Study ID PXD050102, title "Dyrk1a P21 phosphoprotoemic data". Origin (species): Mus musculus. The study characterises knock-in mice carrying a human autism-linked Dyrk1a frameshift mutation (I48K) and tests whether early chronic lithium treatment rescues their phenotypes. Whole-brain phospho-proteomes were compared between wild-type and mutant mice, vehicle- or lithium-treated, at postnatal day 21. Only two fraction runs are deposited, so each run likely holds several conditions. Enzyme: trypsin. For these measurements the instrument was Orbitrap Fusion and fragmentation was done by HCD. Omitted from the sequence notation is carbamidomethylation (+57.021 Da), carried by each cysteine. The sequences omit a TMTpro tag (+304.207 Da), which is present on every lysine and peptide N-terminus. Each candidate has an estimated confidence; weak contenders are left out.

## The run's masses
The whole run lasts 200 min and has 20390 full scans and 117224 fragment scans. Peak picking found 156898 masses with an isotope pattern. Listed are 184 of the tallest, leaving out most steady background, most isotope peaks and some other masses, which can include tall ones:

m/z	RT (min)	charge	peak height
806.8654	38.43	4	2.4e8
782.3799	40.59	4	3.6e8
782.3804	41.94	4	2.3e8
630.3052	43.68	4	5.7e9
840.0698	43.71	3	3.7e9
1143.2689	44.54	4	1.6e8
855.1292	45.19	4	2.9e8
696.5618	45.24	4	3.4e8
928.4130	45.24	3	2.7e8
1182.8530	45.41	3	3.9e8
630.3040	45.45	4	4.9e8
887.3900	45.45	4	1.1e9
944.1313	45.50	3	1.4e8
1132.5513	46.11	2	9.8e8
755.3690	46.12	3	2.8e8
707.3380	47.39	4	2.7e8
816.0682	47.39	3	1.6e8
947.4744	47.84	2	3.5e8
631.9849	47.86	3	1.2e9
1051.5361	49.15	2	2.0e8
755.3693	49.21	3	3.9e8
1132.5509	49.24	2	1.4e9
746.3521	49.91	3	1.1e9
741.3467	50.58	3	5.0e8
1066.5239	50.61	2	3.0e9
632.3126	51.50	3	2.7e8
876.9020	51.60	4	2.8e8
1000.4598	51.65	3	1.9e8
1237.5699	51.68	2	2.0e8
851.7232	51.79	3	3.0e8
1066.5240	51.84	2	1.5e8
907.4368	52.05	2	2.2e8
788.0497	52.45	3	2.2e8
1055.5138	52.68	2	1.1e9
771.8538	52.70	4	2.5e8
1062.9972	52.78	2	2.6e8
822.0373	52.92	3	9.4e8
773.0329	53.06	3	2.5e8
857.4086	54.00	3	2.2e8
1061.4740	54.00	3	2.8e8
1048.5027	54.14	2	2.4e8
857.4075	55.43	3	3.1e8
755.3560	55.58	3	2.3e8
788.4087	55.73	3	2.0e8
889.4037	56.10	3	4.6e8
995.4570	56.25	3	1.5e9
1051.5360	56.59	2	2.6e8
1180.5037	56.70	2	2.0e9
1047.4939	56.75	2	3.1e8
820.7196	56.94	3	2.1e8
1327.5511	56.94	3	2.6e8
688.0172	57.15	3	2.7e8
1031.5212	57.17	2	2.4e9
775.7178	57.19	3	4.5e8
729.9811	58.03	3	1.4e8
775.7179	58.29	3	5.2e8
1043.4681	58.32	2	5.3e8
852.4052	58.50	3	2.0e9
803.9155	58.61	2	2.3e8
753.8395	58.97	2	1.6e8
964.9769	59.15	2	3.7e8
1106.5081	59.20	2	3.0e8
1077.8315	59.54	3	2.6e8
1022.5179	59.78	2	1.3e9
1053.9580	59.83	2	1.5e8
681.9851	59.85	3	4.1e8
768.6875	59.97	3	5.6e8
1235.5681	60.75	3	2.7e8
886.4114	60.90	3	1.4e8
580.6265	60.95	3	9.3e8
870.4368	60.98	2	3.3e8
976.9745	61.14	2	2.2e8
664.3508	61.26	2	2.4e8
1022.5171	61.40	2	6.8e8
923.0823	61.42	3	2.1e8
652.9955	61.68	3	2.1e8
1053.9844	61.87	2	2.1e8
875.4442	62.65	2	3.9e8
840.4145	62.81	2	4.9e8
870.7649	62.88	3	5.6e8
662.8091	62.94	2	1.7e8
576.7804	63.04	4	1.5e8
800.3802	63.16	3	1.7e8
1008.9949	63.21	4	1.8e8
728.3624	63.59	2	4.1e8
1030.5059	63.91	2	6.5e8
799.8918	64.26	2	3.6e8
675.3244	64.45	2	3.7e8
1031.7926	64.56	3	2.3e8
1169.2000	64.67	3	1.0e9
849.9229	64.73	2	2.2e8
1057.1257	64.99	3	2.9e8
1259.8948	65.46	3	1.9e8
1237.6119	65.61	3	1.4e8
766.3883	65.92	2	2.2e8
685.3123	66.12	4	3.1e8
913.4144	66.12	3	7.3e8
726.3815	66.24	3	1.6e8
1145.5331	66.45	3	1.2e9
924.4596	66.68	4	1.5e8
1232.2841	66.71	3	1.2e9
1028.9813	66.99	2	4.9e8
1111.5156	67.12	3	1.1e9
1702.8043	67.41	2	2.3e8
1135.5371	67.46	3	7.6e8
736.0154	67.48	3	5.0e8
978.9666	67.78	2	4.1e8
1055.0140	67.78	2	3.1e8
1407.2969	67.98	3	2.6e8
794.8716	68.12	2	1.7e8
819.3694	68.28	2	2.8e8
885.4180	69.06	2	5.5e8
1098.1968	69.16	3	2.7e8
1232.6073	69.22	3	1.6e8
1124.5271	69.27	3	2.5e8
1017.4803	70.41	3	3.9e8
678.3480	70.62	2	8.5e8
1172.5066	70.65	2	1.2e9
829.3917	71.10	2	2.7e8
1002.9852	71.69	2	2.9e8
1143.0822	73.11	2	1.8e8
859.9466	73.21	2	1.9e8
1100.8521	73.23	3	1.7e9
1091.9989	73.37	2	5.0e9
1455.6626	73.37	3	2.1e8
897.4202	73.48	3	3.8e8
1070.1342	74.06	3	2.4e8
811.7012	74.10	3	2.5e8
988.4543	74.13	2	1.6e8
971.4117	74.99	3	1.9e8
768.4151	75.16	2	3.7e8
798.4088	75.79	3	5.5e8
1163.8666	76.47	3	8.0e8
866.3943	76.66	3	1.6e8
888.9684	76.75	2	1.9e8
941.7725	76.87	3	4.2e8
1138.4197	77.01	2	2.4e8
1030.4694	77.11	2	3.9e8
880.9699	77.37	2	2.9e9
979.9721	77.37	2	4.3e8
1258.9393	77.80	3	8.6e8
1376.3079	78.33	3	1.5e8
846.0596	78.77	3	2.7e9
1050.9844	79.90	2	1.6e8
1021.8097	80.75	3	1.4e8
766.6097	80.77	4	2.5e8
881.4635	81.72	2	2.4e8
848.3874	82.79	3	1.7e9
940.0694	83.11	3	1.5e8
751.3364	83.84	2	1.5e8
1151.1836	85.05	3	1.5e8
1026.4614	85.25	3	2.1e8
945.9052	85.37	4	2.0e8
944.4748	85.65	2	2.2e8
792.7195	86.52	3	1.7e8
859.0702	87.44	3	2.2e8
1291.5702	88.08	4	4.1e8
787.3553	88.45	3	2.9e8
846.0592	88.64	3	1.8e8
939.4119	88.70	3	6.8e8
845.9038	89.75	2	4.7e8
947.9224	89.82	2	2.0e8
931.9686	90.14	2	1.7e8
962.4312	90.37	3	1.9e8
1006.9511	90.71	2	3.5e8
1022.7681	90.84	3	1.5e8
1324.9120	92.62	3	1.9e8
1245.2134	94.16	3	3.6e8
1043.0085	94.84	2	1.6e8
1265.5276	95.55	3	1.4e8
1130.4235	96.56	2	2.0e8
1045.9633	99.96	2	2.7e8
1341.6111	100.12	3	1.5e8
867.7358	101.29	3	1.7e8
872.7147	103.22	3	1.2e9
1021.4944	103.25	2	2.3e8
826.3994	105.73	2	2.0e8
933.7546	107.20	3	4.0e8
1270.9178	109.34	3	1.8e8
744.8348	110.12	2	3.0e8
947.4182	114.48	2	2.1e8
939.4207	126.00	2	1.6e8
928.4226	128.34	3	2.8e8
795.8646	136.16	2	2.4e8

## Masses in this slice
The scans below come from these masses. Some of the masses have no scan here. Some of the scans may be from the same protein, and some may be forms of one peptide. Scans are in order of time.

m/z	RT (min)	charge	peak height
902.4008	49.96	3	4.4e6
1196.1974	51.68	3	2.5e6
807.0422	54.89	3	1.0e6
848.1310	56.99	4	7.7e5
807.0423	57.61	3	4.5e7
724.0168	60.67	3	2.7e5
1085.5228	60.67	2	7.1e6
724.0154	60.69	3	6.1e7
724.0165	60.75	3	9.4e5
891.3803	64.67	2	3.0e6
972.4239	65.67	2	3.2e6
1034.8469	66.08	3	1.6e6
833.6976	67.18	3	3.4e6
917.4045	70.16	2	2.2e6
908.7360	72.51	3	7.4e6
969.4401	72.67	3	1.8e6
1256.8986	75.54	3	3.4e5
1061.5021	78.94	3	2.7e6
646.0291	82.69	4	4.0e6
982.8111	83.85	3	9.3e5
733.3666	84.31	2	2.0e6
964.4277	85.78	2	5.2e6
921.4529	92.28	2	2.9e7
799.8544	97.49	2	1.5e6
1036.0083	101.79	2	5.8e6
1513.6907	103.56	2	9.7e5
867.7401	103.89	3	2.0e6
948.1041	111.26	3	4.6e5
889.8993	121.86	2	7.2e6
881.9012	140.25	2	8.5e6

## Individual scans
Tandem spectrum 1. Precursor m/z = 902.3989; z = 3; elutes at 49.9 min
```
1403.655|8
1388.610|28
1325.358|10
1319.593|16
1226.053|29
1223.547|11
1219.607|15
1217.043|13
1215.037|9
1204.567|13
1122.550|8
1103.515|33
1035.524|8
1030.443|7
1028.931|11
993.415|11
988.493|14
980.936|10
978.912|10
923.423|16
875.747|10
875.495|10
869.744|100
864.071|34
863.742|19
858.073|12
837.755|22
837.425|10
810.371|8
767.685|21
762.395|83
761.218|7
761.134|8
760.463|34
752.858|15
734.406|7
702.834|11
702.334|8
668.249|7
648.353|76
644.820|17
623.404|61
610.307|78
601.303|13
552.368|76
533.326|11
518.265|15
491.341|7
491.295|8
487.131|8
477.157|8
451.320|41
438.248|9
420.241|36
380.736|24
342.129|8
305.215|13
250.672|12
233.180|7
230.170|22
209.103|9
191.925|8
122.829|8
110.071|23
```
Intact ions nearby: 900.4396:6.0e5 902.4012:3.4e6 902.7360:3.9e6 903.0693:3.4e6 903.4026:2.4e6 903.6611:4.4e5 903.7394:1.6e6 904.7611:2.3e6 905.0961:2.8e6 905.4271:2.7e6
Top candidate: DLDNPEDTDS[+79.9663]PSCDHATK (99%)
Fragment assignments: precursor-98(3+) (869.744); b4 (762.395); y8(2+) (610.307); b3 (648.353); y2 (552.368); y3 (623.404); y1 (451.320); b1 (420.241); y4 (760.463); b7 (1103.515); b10-98 (1388.610); y4(2+) (380.736); immonium H (110.071); y9-98(2+) (644.820); y14-98(2+) (923.423); b9 (1319.593); y8 (1219.607); y6(2+) (518.265); y11-98(2+) (752.858); b6 (988.493); y8-18(2+) (601.303); b8 (1204.567); tag ion (305.215); b2 (533.326); y10-98(2+) isotope (702.834); y5 (875.495); y5(2+) (438.248); int. HA (209.103); y7 (1122.550); y10-98 (1403.655); y12-98(2+) (810.371); y6 (1035.524); y10-98(2+) (702.334); int. PED (342.129); a4 (734.406); int. PSCDHA (668.249)

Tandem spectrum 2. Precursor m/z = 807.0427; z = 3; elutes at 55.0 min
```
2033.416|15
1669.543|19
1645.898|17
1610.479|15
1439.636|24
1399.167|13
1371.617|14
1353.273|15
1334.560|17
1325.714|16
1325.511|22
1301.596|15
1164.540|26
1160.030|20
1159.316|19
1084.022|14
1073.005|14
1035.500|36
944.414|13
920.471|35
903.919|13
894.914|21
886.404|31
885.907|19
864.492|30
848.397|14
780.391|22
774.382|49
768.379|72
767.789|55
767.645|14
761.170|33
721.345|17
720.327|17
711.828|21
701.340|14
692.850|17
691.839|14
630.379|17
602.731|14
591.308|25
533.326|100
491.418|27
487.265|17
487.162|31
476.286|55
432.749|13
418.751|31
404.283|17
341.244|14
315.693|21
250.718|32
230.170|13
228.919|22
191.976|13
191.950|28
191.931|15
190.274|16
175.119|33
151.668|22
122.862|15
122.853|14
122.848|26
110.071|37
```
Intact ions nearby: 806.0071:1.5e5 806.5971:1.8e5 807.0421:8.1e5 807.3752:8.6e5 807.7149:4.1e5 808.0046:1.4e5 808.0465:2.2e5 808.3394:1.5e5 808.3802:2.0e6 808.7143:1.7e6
Top candidate: VEPPHS[+79.9663]SHEDLTDDLSTR (55%); else VEPPHSS[+79.9663]HEDLTDDLSTR (40%)
Localization is not certain.
Fragment assignments, taking the likeliest candidate: b2 (533.326); y4 (476.286); precursor-98(3+) (774.382); immonium H (110.071); y9 (1035.500); y8 (920.471); y1 (175.119); b5 (864.492); y10 (1164.540); y5 (591.308); y16-98(2+) (894.914); b3 (630.379); b1 (404.283); y11 (1301.596); b12-18(2+) (848.397); y12-17 (1371.617); b10-98(2+) (701.340); b5(2+) (432.749)

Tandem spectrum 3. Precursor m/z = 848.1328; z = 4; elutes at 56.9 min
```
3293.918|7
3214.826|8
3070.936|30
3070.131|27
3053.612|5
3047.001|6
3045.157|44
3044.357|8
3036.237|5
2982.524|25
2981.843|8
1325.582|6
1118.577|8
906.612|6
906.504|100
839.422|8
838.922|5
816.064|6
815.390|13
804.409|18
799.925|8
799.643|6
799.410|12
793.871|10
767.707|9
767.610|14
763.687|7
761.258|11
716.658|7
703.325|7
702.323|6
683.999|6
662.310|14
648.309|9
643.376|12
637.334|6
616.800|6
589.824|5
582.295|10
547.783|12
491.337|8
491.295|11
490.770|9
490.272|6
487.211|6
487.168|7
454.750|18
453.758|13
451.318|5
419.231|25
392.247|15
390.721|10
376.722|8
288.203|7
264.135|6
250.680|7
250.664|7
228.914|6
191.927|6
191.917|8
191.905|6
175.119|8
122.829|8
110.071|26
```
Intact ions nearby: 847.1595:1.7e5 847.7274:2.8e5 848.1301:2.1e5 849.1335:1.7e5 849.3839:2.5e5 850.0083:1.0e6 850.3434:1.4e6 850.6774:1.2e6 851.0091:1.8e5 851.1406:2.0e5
Top candidate: SPPGHGAADS[+79.9663]CPPS[+79.9663]PPSAHPDPPPPTELR (98%)
Fragment assignments: y8 (906.504); immonium H (110.071); b6(2+) (419.231); y15(2+) (804.409); b7(2+) (454.750); b1 (392.247); b11-98(2+) (662.310); y8(2+) (453.758); b4 (643.376); b9(2+) (547.783); b5(2+) (390.721); b10-98(2+) (582.295); y10 (1118.577); y16-98(2+) isotope (839.422); y1 (175.119); y2 (288.203); b8(2+) (490.272); y16-98(2+) (838.922)

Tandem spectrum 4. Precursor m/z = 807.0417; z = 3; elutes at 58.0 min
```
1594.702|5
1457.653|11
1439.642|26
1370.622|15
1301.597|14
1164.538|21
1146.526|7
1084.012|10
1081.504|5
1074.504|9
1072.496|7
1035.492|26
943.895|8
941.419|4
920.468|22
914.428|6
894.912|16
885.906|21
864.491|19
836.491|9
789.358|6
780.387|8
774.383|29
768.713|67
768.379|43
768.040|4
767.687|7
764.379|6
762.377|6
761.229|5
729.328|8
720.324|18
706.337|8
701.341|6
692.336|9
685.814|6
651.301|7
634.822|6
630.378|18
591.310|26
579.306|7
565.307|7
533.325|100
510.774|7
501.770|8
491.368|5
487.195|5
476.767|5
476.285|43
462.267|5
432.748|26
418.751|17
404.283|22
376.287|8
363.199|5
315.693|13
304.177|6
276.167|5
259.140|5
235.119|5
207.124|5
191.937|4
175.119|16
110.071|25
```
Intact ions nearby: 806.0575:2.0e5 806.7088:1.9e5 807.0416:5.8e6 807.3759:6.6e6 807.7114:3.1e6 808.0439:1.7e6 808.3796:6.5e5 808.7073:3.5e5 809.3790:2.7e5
Top candidate: VEPPHSS[+79.9663]HEDLTDDLSTR (95%)
Fragment assignments: b2 (533.325); y4 (476.285); precursor-98(3+) (774.383); y9 (1035.492); y5 (591.310); b5(2+) (432.748); immonium H (110.071); y8 (920.468); b1 (404.283); y10 (1164.538); b5 (864.491); b3 (630.378); y16-98(2+) (894.912); y1 (175.119); y12-98 (1370.622); y11 (1301.597); y13-98 (1457.653); a5 (836.491); a1 (376.287); y6 (706.337); y13-98(2+) (729.328); y16(2+) (943.895); b7-98(2+) (510.774); y10-18 (1146.526); y11(2+) (651.301); b8-98(2+) (579.306); b10-98(2+) (701.341); y12-98(2+) (685.814); int. PH (235.119); int. PH-28 (207.124); y2-17 (259.140); y3 (363.199); y2 (276.167)

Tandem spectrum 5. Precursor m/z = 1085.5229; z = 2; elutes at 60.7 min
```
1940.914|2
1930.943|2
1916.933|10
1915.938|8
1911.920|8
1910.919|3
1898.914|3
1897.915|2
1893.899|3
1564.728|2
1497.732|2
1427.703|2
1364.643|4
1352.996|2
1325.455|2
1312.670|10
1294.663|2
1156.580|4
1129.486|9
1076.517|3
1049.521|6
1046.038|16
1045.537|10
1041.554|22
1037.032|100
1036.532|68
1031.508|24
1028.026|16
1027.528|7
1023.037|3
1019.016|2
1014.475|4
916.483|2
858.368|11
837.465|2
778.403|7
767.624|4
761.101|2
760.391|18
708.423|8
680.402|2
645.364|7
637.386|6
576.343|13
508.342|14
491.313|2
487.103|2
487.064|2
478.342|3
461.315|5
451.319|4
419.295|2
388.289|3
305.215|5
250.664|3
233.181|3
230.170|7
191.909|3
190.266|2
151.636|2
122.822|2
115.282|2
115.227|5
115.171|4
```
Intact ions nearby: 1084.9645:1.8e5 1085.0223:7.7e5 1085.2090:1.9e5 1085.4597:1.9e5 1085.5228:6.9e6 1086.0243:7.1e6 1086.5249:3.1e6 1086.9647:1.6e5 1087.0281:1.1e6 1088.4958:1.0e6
Top candidate: RDS[+79.9663]DGVDGFEAEGK (99%)
Fragment assignments: precursor-98(2+) isotope (1037.032); precursor-98(2+) (1036.532); b7-98 (1031.508); y7 (1041.554); b4-98 (760.391); y2 (508.342); b2 (576.343); b4 (858.368); y10 (1312.670); b7 (1129.486); y4 (708.423); b3-98 (645.364); y3 (637.386); tag ion (305.215); b1 (461.315); y1 (451.319); y8 (1156.580); b10-98 (1364.643); precursor-18(2+) (1076.517); y2-17 (491.313); b12-98 (1564.728); b6-98 (916.483); y10-18 (1294.663); y11 (1427.703); y5 (837.465)

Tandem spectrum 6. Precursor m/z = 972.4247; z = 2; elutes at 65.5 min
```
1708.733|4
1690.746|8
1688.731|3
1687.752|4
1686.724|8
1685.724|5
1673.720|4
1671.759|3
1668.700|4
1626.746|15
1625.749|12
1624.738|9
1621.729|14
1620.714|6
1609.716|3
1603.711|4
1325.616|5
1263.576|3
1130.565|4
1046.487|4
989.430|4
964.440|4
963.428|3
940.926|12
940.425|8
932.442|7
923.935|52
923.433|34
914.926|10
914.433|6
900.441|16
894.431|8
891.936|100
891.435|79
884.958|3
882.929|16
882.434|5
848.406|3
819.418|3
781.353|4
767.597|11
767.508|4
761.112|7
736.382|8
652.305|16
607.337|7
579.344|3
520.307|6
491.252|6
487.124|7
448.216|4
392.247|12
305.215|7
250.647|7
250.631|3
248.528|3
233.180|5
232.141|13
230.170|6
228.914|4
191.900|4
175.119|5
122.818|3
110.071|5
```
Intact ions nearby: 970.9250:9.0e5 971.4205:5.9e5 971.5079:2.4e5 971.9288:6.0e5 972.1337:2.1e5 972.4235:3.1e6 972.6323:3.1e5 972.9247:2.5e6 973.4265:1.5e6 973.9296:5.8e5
Top candidate: SQSEM[+15.9949]S[+79.9663]LEGFSEGR (98%)
Fragment assignments: precursor-98(2+) isotope (923.935); precursor-98(2+) (923.433); y6 (652.305); y2 (232.141); b1 (392.247); precursor-64(2+) isotope (940.926); b4 (736.382); precursor-64(2+) (940.425); y8 (894.431); b3 (607.337); tag ion (305.215); b2 (520.307); y1 (175.119); y7 (781.353); y4 (448.216); b13-98 (1671.759); b5-64 (819.418); precursor-18(2+) (963.428); a3 (579.344)

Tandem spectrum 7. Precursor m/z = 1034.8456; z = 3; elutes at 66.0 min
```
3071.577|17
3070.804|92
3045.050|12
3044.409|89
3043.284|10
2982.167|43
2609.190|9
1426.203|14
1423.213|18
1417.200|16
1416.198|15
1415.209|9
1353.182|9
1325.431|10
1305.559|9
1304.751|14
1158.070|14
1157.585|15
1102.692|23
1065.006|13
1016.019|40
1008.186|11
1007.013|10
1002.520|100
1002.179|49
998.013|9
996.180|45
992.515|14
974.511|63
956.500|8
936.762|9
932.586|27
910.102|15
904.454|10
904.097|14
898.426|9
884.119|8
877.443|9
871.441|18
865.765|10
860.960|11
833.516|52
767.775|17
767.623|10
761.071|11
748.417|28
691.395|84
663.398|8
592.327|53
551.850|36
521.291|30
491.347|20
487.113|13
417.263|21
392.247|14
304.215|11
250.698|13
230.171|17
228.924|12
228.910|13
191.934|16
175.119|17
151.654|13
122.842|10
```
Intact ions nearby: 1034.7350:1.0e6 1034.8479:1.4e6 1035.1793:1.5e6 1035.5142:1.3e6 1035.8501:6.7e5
Top candidate: SEAVGPEPGS[+79.9663]SGEETSDAVVPEKR (45%); else SEAVGPEPGSS[+79.9663]GEETSDAVVPEKR (45%); else SEAVGPEPGSSGEET[+79.9663]SDAVVPEKR (5%)
Localization is not certain.
Fragment assignments, taking the likeliest candidate: precursor-98(3+) isotope (1002.520); b4 (691.395); b7 (974.511); b3 (592.327); y4 (833.516); precursor-98(3+) (1002.179); y17-98(2+) (1016.019); y7(2+) (551.850); b2 (521.291); b5 (748.417); y5 (932.586); y7 (1102.692); y4(2+) (417.263); y1 (175.119); y20-98(2+) (1157.585); b1 (392.247); y9 (1304.751); y17(2+) (1065.006); y13(2+) (860.960); y2(2+) (304.215); b7-18 (956.500); a4 (663.398)

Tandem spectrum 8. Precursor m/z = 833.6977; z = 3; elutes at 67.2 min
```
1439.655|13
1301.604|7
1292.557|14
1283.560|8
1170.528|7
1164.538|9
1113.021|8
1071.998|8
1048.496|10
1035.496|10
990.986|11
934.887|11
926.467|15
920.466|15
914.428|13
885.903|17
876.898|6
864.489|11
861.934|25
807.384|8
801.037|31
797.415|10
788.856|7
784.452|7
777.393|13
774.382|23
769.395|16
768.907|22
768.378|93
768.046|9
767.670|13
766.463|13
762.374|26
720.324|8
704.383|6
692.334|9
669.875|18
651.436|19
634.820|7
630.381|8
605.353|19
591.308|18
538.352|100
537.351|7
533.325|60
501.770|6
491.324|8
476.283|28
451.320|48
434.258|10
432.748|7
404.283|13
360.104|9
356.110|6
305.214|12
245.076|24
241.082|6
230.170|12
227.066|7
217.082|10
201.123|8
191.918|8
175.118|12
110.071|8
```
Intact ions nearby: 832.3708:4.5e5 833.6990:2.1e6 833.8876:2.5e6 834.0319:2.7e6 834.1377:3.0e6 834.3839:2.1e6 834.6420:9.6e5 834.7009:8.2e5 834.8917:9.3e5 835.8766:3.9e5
Compared with scan 4, this peptide measures about 79.97 Da heavier. The peaks in common include scan 4's b5(2+), y1, y4, y5, y8, y9, y10 and y11.
Top candidate: VEPPHS[+79.9663]S[+79.9663]HEDLTDDLSTR (99%)
Fragment assignments: b2 (533.325); precursor-98(3+) (801.037); y4 (476.283); y5 (591.308); y8 (920.466); b1 (404.283); y1 (175.118); tag ion (305.214); b5 (864.489); y16-98(2+) (934.887); y9 (1035.496); y10 (1164.538); immonium H (110.071); y7 (807.384); b3 (630.381); b5(2+) (432.748); y11 (1301.604)

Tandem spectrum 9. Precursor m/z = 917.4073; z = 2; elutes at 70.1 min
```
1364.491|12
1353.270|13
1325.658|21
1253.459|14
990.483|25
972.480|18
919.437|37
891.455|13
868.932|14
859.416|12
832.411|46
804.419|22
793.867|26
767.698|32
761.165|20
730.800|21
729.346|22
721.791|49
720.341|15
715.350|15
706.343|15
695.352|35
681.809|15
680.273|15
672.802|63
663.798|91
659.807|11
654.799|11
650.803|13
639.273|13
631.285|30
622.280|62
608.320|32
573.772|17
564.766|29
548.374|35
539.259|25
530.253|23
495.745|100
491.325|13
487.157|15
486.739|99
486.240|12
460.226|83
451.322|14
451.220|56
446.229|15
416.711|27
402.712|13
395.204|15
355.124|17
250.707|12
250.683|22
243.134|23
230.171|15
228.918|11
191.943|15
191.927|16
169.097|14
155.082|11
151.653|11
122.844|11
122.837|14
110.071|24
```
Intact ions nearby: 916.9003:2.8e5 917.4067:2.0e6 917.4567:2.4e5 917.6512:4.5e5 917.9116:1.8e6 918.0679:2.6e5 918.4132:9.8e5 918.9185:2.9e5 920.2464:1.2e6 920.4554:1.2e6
Top candidate: SSESHSASS[+79.9663]DTIEL (65%); else SSESHSAS[+79.9663]SDTIEL (30%)
Localization is not certain.
Fragment assignments, taking the likeliest candidate: b7(2+) (495.745); b7-18(2+) (486.739); y13-98(2+) (672.802); y13(2+) (721.791); b5 (832.411); b6 (919.437); b4 (695.352); b3 (608.320); b10-98(2+) (631.285); y11-98(2+) (564.766); b7 (990.483); b8(2+) (539.259); immonium H (110.071); b8-18(2+) (530.253); y2-18 (243.134); a5 (804.419); b11(2+) (730.800); b7-18 (972.480); b9-98(2+) (573.772); b11-98(2+) (681.809); b10(2+) (680.273); a6 (891.455)

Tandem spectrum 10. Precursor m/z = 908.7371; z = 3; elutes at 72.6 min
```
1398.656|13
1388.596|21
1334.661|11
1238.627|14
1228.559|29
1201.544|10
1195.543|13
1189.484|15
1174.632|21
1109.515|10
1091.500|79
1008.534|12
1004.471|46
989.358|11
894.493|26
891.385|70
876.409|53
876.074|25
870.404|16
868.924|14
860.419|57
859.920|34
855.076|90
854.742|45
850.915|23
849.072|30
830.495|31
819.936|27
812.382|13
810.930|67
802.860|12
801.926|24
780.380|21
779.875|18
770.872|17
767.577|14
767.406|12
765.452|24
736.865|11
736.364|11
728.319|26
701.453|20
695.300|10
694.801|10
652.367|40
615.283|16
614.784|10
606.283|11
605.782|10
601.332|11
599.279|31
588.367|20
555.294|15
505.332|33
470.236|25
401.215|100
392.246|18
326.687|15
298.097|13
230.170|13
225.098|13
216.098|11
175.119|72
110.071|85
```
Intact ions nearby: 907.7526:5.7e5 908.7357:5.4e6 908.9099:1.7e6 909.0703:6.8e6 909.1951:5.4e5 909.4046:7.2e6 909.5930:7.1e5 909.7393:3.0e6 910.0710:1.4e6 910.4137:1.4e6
Top candidate: SLM[+15.9949]LENTECHSIYEES[+79.9663]PER (99%)
Fragment assignments: y3 (401.215); immonium H (110.071); y9-98 (1091.500); y1 (175.119); y7-98 (891.385); precursor-98(3+) isotope (876.409); y8-98 (1004.471); b3 (652.367); b2 (505.332); b5-64 (830.495); y5-98 (599.279); y10-98 (1228.559); b5 (894.493); y6-98 (728.319); y4-98 (470.236); precursor-98(3+) (876.074); b4 (765.452); y11-98 (1388.596); b8-64 (1174.632); b3-64 (588.367); b4-64 (701.453); b1 (392.246); y9 (1189.484); b8 (1238.627); int. HS (225.098); b9 (1398.656); int. CH (298.097); b6 (1008.534); y7 (989.358); int. NT (216.098); b9-64 (1334.661); y11-98(2+) isotope (695.300); y11-98(2+) (694.801); y10-98(2+) (614.784)

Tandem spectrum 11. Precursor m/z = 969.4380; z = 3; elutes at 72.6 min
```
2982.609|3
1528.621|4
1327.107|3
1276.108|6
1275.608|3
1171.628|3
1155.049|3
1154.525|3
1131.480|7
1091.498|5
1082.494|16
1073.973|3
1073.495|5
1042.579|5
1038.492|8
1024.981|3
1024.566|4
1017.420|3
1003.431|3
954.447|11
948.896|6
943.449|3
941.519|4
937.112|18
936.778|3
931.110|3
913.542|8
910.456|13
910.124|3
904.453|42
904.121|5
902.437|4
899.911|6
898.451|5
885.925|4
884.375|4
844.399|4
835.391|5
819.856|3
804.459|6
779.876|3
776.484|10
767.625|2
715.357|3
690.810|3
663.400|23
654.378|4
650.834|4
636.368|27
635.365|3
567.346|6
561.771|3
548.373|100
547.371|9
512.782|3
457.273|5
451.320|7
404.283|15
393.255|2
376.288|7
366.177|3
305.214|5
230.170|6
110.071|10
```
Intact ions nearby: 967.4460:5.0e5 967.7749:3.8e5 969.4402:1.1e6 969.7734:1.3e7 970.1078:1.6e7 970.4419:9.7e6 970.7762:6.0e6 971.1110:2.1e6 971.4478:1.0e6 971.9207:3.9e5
Top candidate: QILHS[+79.9663]DHM[+15.9949]EM[+15.9949]EPETMETK (45%); else QILHSDHM[+15.9949]EM[+15.9949]EPETMET[+79.9663]K (10%); else another sequence or form (45%)
Localization is not certain.
Fragment assignments, taking the likeliest candidate: y3-18 (663.400); immonium H (110.071); y1 (451.320); tag ion (305.214); b11-98(2+) (835.391); b11(2+) (884.375); b10(2+) (819.856); precursor-98(3+) (936.778)

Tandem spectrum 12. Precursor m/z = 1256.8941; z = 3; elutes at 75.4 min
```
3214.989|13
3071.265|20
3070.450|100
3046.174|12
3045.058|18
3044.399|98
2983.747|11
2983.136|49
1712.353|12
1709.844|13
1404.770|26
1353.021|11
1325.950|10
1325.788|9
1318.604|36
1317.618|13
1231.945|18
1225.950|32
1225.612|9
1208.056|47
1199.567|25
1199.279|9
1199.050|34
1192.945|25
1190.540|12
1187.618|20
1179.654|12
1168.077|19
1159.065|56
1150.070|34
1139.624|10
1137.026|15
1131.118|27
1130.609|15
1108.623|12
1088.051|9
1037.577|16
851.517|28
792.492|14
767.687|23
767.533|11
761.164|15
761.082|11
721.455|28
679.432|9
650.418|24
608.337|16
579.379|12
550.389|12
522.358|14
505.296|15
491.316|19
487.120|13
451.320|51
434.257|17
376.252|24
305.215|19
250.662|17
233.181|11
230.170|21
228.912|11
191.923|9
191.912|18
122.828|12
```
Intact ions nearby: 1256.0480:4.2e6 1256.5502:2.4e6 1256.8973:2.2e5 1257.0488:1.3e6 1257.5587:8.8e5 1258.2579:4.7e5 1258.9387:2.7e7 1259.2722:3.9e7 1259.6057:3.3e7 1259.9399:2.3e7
Top candidate: AYS[+79.9663]PESSSDSGNETNSSEM[+15.9949]TEGSELAAAQK (70%); else AYSPES[+79.9663]SSDSGNETNSSEM[+15.9949]TEGSELAAAQK (5%); else another sequence or form (25%)
Localization is not certain.
Fragment assignments, taking the likeliest candidate: y1 (451.320); y4 (721.455); b1 (376.252); y3 (650.418); tag ion (305.215); b3-98 (608.337); y5 (792.492); y2 (579.379)

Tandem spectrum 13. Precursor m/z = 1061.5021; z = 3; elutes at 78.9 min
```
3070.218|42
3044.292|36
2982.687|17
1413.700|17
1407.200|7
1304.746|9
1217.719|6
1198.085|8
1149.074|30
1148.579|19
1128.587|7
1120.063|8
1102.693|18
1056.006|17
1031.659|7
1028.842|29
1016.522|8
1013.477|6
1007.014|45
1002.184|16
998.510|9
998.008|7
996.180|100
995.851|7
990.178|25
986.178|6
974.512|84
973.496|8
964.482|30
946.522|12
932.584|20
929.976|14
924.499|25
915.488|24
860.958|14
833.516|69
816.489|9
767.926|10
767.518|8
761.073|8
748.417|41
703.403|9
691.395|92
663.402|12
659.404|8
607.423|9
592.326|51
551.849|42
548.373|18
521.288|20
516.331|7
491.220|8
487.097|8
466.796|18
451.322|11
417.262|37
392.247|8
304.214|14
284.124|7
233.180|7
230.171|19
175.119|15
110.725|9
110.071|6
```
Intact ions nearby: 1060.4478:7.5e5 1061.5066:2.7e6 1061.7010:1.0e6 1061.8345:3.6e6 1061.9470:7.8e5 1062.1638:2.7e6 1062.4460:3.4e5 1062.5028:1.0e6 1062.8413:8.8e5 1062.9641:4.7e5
Top candidate: SEAVGPEPGS[+79.9663]S[+79.9663]GEETSDAVVPEKR (99%)
Fragment assignments: b4 (691.395); b7 (974.512); y4 (833.516); b3 (592.326); y7(2+) (551.849); b5 (748.417); y4(2+) (417.262); precursor-98(3+) (1028.842); b2 (521.288); y5 (932.584); y5(2+) (466.796); y7 (1102.693); y17-98(2+) (1056.006); y1 (175.119); y2(2+) (304.214); y13(2+) (860.958); a4 (663.402); a7 (946.522); y11(2+) (767.926); y2 (607.423); y4-17 (816.489); y9 (1304.746); y10(2+) (703.403); b1 (392.247); int. PEK (659.404); b9 (1128.587); y6(2+) (516.331); int. GPE (284.124); y6 (1031.659); y8 (1217.719)

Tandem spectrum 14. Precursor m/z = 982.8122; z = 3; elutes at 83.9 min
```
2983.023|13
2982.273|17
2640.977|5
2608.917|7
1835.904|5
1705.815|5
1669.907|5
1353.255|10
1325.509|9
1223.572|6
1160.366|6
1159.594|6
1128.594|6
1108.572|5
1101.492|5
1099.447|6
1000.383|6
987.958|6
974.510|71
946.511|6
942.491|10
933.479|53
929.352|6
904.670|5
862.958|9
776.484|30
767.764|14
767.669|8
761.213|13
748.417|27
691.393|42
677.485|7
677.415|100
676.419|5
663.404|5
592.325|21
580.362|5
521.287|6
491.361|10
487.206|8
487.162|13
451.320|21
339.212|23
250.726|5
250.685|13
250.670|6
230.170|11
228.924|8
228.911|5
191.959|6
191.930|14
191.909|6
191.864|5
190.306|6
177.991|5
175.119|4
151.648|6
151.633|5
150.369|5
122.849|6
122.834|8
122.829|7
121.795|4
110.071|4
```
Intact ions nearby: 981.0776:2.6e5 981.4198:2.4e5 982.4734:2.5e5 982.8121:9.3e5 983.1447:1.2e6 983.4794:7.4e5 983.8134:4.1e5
Top candidate: SEAVGPEPGSSGEETS[+79.9663]DAVVPEK (30%); else SEAVGPEPGSS[+79.9663]GEETSDAVVPEK (25%); else SEAVGPEPGS[+79.9663]SGEETSDAVVPEK (20%); else SEAVGPEPGSSGEET[+79.9663]SDAVVPEK (15%)
Localization is not certain.
Fragment assignments, taking the likeliest candidate: y3 (677.415); b7 (974.510); b4 (691.393); y4 (776.484); b5 (748.417); y3(2+) (339.212); y1 (451.320); b3 (592.325); a7 (946.511); b2 (521.287); b9 (1128.594); y2 (580.362)

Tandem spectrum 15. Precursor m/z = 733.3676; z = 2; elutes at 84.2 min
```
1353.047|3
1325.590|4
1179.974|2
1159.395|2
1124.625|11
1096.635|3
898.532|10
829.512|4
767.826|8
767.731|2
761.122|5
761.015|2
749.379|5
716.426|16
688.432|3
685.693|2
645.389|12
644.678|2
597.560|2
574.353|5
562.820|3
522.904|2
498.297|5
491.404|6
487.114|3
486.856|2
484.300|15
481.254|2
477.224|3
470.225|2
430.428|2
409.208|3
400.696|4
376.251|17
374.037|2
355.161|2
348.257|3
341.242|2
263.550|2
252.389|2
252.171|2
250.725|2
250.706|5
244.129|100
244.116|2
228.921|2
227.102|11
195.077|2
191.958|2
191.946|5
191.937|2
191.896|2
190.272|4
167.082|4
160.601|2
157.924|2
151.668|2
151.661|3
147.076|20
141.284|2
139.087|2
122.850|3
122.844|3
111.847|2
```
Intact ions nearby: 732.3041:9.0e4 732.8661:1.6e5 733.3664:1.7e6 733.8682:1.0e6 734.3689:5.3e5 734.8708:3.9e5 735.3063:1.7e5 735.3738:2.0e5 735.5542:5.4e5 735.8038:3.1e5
Top candidate: APTAALS[+79.9663]PEPQ (99%)
Fragment assignments: y2 (244.129); y1 (147.076); b1 (376.251); b5 (716.426); b4 (645.389); y2-17 (227.102); b9-98 (1124.625); b7-98 (898.532); b3 (574.353); b6 (829.512); a1 (348.257); a5 (688.432); y4 (470.225); y3-18 (355.161)

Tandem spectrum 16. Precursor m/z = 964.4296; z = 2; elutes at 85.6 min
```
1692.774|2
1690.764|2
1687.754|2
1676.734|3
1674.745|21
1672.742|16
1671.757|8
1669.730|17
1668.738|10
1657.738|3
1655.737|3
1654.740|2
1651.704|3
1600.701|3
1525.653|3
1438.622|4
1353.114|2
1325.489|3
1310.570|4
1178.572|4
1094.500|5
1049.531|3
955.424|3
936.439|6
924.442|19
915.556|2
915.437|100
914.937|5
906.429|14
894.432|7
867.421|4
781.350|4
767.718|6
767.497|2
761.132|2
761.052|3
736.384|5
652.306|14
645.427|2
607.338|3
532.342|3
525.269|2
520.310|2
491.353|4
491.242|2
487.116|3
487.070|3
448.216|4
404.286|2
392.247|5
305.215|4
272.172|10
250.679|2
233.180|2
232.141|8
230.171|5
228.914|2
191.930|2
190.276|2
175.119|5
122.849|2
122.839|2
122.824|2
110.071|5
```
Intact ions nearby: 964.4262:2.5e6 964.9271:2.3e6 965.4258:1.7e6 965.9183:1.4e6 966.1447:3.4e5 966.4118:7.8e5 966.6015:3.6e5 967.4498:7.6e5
Relative to scan 6, this peptide measures about 15.99 Da lighter. The peaks in common include that scan's b3, b4, y1, y2, y4, y6, y7 and y8.
Top candidate: SQSEMS[+79.9663]LEGFSEGR (99%)
Fragment assignments: precursor-98(2+) (915.437); y6 (652.306); y2 (232.141); y8 (894.432); b6-98 (936.439); y1 (175.119); b4 (736.384); b1 (392.247); y10-98 (1094.500); b8-98 (1178.572); y7 (781.350); y13-98 (1438.622); b5 (867.421); y4 (448.216); y12-98 (1310.570); tag ion (305.215); precursor-18(2+) (955.424); b3 (607.338); b7-98 (1049.531); b2 (520.310)

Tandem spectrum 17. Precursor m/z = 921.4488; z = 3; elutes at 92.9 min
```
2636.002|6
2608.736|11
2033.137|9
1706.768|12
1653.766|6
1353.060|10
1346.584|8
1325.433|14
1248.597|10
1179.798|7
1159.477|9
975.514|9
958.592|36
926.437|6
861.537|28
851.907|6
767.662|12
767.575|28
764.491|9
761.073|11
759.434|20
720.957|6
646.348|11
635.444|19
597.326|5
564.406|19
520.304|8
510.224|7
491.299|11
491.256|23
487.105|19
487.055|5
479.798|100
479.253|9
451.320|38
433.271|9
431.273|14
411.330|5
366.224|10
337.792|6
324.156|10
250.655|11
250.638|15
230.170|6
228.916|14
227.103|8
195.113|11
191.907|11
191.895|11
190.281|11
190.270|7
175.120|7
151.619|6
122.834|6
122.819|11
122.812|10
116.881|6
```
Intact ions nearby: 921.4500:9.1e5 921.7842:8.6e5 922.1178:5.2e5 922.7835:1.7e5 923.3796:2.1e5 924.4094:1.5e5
Top candidate: QSGS[+79.9663]LSEASDVDEDPPEALK (90%); else QSGSLS[+79.9663]EASDVDEDPPEALK (5%)
Localization is not certain.
Fragment assignments, taking the likeliest candidate: y6(2+) (479.798); y1 (451.320); y6 (958.592); y5 (861.537); b5-98 (759.434); y2 (564.406); y3 (635.444); y5(2+) (431.273); b14-98 (1706.768); b4-98 (646.348); int. PP (195.113); b10-98 (1248.597); int. PPE (324.156); b7-98 (975.514); y4 (764.491); b1 (433.271); b2 (520.304); b10 (1346.584); int. PE (227.103); b6-18 (926.437)

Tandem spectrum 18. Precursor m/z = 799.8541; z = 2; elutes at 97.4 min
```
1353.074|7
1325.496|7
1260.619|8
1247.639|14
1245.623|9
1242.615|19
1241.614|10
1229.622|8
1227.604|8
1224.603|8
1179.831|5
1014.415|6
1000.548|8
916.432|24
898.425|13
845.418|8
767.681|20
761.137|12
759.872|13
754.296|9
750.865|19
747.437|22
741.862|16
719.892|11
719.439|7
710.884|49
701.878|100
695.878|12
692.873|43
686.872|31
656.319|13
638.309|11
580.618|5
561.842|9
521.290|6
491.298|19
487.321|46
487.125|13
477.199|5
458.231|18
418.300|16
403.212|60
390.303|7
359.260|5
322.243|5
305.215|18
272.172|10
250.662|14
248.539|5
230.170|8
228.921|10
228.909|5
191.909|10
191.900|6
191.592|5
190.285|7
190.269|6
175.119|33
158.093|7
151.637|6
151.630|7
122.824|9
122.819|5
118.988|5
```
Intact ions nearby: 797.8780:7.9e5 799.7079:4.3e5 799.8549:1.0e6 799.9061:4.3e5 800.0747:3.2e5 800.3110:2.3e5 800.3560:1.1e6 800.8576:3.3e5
Top candidate: LS[+79.9663]PYPSS[+79.9663]PMR (95%); else LS[+79.9663]PYPS[+79.9663]SPMR (5%)
Localization is not certain.
Fragment assignments, taking the likeliest candidate: y3 (403.212); b2-98 (487.321); y1 (175.119); y8-98 (916.432); b4-98 (747.437); precursor-98(2+) (750.865); tag ion (305.215); b1 (418.300); y6-98 (656.319); y6 (754.296); b4 (845.418); y1-17 (158.093); a1 (390.303); y8 (1014.415)

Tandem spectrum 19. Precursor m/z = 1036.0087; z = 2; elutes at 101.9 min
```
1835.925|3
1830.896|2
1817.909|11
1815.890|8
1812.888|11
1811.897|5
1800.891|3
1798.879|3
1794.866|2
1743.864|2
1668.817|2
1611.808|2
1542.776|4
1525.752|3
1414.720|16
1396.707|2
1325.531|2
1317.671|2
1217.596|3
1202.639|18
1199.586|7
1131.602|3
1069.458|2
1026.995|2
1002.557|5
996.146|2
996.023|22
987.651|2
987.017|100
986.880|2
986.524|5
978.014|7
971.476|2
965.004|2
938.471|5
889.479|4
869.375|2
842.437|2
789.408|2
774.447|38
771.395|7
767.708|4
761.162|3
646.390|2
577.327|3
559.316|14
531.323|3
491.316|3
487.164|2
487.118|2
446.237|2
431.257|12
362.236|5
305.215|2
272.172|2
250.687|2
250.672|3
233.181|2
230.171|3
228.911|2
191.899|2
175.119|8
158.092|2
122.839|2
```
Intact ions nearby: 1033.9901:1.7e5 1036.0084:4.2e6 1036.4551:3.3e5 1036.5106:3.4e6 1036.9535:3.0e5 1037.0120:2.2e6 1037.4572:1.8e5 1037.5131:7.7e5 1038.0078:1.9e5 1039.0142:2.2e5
Top candidate: GS[+79.9663]QPDAELDGAGTSLLR (99%)
Fragment assignments: precursor-98(2+) (987.017); y8 (774.447); y12 (1202.639); y14 (1414.720); b3-98 (559.316); b2-98 (431.257); y1 (175.119); b5-98 (771.395); b9-98 (1199.586); b1 (362.236); y10 (1002.557); y9 (889.479); y15 (1542.776); y15-17 (1525.752); y11 (1131.602); y6 (646.390); y16-98 (1611.808); y13 (1317.671); b5 (869.375); precursor-18(2+) (1026.995); b7-98 (971.476); y14-18 (1396.707); b6-98 (842.437); y1-17 (158.092); b7 (1069.458); tag ion (305.215)

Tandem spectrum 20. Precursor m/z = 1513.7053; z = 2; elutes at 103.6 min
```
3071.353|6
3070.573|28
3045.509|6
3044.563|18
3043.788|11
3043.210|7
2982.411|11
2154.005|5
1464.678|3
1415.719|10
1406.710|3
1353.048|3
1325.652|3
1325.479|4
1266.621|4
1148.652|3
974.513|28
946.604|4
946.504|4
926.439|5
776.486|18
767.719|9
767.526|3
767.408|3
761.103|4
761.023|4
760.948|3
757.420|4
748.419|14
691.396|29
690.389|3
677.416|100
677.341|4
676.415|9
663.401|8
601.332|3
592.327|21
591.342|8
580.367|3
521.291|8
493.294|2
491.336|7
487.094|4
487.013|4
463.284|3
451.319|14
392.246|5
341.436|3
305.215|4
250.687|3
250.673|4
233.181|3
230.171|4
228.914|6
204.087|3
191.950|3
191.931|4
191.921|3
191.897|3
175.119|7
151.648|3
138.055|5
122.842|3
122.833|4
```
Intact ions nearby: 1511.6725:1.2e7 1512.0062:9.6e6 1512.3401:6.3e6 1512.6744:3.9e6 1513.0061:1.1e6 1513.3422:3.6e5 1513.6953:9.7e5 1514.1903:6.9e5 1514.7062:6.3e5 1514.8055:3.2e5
Top candidate: SEAVGPEPGS[+79.9663]SGEET[+79.9663]SDAVVPEK (35%); else SEAVGPEPGSS[+79.9663]GEET[+79.9663]SDAVVPEK (30%); else SEAVGPEPGS[+79.9663]S[+79.9663]GEETSDAVVPEK (20%)
Localization is not certain.
Fragment assignments, taking the likeliest candidate: y3 (677.416); b4 (691.396); b7 (974.513); b3 (592.327); y4 (776.486); y1 (451.319); b5 (748.419); b2 (521.291); a4 (663.401); b1 (392.246); tag ion (305.215); y8 (1148.652); y2 (580.367); a2 (493.294)

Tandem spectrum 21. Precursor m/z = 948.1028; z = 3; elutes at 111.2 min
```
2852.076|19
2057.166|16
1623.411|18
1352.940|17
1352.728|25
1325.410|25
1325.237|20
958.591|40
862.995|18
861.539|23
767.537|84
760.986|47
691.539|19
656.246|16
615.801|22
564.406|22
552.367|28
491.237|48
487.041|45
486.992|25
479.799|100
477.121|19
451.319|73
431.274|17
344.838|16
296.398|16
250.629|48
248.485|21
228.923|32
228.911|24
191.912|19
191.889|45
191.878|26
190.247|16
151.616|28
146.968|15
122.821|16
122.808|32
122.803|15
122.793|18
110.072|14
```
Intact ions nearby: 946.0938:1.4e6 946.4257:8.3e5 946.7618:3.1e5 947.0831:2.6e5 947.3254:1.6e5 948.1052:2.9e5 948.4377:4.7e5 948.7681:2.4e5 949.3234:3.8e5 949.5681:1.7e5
Top candidate: QSGS[+79.9663]LS[+79.9663]EASDVDEDPPEALK (15%); else QS[+79.9663]GSLS[+79.9663]EASDVDEDPPEALK (10%); else QSGSLS[+79.9663]EAS[+79.9663]DVDEDPPEALK (10%); else QS[+79.9663]GS[+79.9663]LSEASDVDEDPPEALK (10%); else another sequence or form (55%)
Localization is not certain.
Fragment assignments, taking the likeliest candidate: y6(2+) (479.799); y1 (451.319); y6 (958.591); y5 (861.539); y2 (564.406); y5(2+) (431.274)

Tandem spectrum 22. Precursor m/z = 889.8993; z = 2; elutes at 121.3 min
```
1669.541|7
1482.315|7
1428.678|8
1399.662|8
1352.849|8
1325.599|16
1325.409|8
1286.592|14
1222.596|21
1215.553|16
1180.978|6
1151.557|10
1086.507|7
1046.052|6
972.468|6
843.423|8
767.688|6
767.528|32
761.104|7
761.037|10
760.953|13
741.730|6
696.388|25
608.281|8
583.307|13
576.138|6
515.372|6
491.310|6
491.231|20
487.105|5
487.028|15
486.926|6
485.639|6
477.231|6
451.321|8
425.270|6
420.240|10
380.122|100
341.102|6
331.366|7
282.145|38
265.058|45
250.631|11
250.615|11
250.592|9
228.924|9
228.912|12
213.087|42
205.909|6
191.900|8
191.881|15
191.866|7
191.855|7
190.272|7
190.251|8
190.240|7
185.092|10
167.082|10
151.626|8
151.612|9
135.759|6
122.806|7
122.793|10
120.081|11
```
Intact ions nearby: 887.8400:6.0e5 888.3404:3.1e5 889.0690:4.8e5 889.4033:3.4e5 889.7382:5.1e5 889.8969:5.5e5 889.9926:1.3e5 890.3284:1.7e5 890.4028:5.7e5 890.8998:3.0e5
Top candidate: DYLM[+15.9949]ENEALPS[+79.9663]P (99%)
Fragment assignments: y3 (380.122); y2-18 (265.058); y3-98 (282.145); b3 (696.388); b8-64 (1222.596); b7 (1215.553); b8 (1286.592); b2 (583.307); b7-64 (1151.557); b1 (420.240); y2-98 (185.092); b4 (843.423); b9 (1399.662); b6 (1086.507); b5 (972.468)

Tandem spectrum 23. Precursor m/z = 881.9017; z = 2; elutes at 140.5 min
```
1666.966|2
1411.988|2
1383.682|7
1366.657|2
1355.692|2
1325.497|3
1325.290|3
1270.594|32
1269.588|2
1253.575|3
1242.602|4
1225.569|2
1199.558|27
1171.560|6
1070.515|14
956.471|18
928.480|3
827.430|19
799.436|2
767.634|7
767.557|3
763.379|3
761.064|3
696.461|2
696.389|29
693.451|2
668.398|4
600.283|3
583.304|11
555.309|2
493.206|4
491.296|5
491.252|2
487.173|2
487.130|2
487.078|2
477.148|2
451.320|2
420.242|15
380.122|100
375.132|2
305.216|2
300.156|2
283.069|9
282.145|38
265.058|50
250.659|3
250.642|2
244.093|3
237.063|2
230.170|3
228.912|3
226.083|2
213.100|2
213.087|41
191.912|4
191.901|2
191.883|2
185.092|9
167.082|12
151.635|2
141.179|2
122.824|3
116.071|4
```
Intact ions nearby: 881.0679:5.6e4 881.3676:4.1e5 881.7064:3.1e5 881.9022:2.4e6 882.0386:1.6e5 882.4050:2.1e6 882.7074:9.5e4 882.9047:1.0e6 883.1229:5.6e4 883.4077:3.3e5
Against scan 22, the neutral mass is about 16.00 Da lighter. The peaks in common include that scan's b1, b2, b3 and y3. Moved by the same mass: scan 22's b4 to 827.430, b5 to 956.471, b6 to 1070.515, b7 to 1199.558, b8 to 1270.594.
Top candidate: DYLMENEALPS[+79.9663]P (99%)
Fragment assignments: y3 (380.122); y2-18 (265.058); y3-98 (282.145); b8 (1270.594); b3 (696.389); b7 (1199.558); b4 (827.430); b5 (956.471); b1 (420.242); b6 (1070.515); b2 (583.304); y2-98 (185.092); y2 (283.069); b9 (1383.682); a7 (1171.560); a3 (668.398); y4 (493.206); y1 (116.071); a8 (1242.602); a5 (928.480); b8-17 (1253.575); int. EN (244.093); a9 (1355.692); a2 (555.309); tag ion (305.216); int. MEN (375.132); int. EN-18 (226.083); a4 (799.436); b9-17 (1366.657)

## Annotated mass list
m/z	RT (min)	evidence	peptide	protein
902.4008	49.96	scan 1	DLDNPEDTDS[+79.9663]PSCDHATK	Frmpd4
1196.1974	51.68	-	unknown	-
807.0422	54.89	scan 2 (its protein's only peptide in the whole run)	VEPPHS[+79.9663]SHEDLTDDLSTR (site uncertain)	Tmem94 (rests on one peptide)
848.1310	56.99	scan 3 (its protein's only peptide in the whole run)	SPPGHGAADS[+79.9663]CPPS[+79.9663]PPSAHPDPPPPTELR	Epb41l3 (rests on one peptide)
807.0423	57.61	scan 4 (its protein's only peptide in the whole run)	VEPPHSS[+79.9663]HEDLTDDLSTR	Tmem94 (rests on one peptide)
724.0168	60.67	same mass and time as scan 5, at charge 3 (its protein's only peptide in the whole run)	RDS[+79.9663]DGVDGFEAEGK	Zfr (rests on one peptide)
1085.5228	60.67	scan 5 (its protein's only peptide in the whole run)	RDS[+79.9663]DGVDGFEAEGK	Zfr (rests on one peptide)
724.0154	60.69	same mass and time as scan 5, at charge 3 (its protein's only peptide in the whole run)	RDS[+79.9663]DGVDGFEAEGK	Zfr (rests on one peptide)
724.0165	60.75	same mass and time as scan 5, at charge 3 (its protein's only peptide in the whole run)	RDS[+79.9663]DGVDGFEAEGK	Zfr (rests on one peptide)
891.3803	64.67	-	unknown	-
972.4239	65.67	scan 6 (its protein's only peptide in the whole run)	SQSEM[+15.9949]S[+79.9663]LEGFSEGR	Dagla (rests on one peptide)
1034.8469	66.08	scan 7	SEAVGPEPGS[+79.9663]SGEETSDAVVPEKR (site uncertain)	Fam13c
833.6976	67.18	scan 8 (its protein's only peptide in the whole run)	VEPPHS[+79.9663]S[+79.9663]HEDLTDDLSTR	Tmem94 (rests on one peptide)
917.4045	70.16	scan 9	SSESHSASS[+79.9663]DTIEL (site uncertain)	Prrt3
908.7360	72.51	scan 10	SLM[+15.9949]LENTECHSIYEES[+79.9663]PER	Wdr47
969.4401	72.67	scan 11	QILHS[+79.9663]DHM[+15.9949]EM[+15.9949]EPETMETK (only a guess)	Frmpd4, if the peptide is right
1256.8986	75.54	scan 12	AYS[+79.9663]PESSSDSGNETNSSEM[+15.9949]TEGSELAAAQK (uncertain)	Frmpd4, if the peptide is right
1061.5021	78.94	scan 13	SEAVGPEPGS[+79.9663]S[+79.9663]GEETSDAVVPEKR	Fam13c
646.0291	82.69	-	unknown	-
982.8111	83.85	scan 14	SEAVGPEPGSSGEETS[+79.9663]DAVVPEK (site uncertain)	Fam13c
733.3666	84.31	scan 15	APTAALS[+79.9663]PEPQ	Safb (or a close relative)
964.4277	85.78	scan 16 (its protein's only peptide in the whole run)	SQSEMS[+79.9663]LEGFSEGR	Dagla (rests on one peptide)
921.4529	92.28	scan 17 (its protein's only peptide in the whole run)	QSGS[+79.9663]LSEASDVDEDPPEALK (site uncertain)	Grip2 (rests on one peptide)
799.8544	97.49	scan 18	LS[+79.9663]PYPSS[+79.9663]PMR (site uncertain)	Wdr47
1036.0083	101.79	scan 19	GS[+79.9663]QPDAELDGAGTSLLR	Prrt3
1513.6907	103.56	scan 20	SEAVGPEPGS[+79.9663]SGEET[+79.9663]SDAVVPEK (site uncertain)	Fam13c
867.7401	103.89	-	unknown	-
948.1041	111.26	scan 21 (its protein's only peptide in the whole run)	QSGS[+79.9663]LS[+79.9663]EASDVDEDPPEALK (only a guess)	Grip2, if the peptide is right (rests on one peptide)
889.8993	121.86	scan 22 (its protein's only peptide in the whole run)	DYLM[+15.9949]ENEALPS[+79.9663]P	Slc35d3 (rests on one peptide)
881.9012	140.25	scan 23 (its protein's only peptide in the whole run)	DYLMENEALPS[+79.9663]P	Slc35d3 (rests on one peptide)

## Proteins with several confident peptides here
- Scans 7, 13, 14 and 20: 2 peptides of Protein FAM13C (Fam13c, Q9DBR2). These scans cover residues 396-419 of its 601 residues.
- Scans 9 and 19: 2 peptides of Proline-rich transmembrane protein 3 (Prrt3, Q6PE13). These scans cover residues 844-860 and 958-971 of its 971 residues.
- Scans 10 and 18: 2 peptides of WD repeat-containing protein 47 (Wdr47, Q8CGF6). These scans cover residues 291-300 and 359-377 of its 920 residues.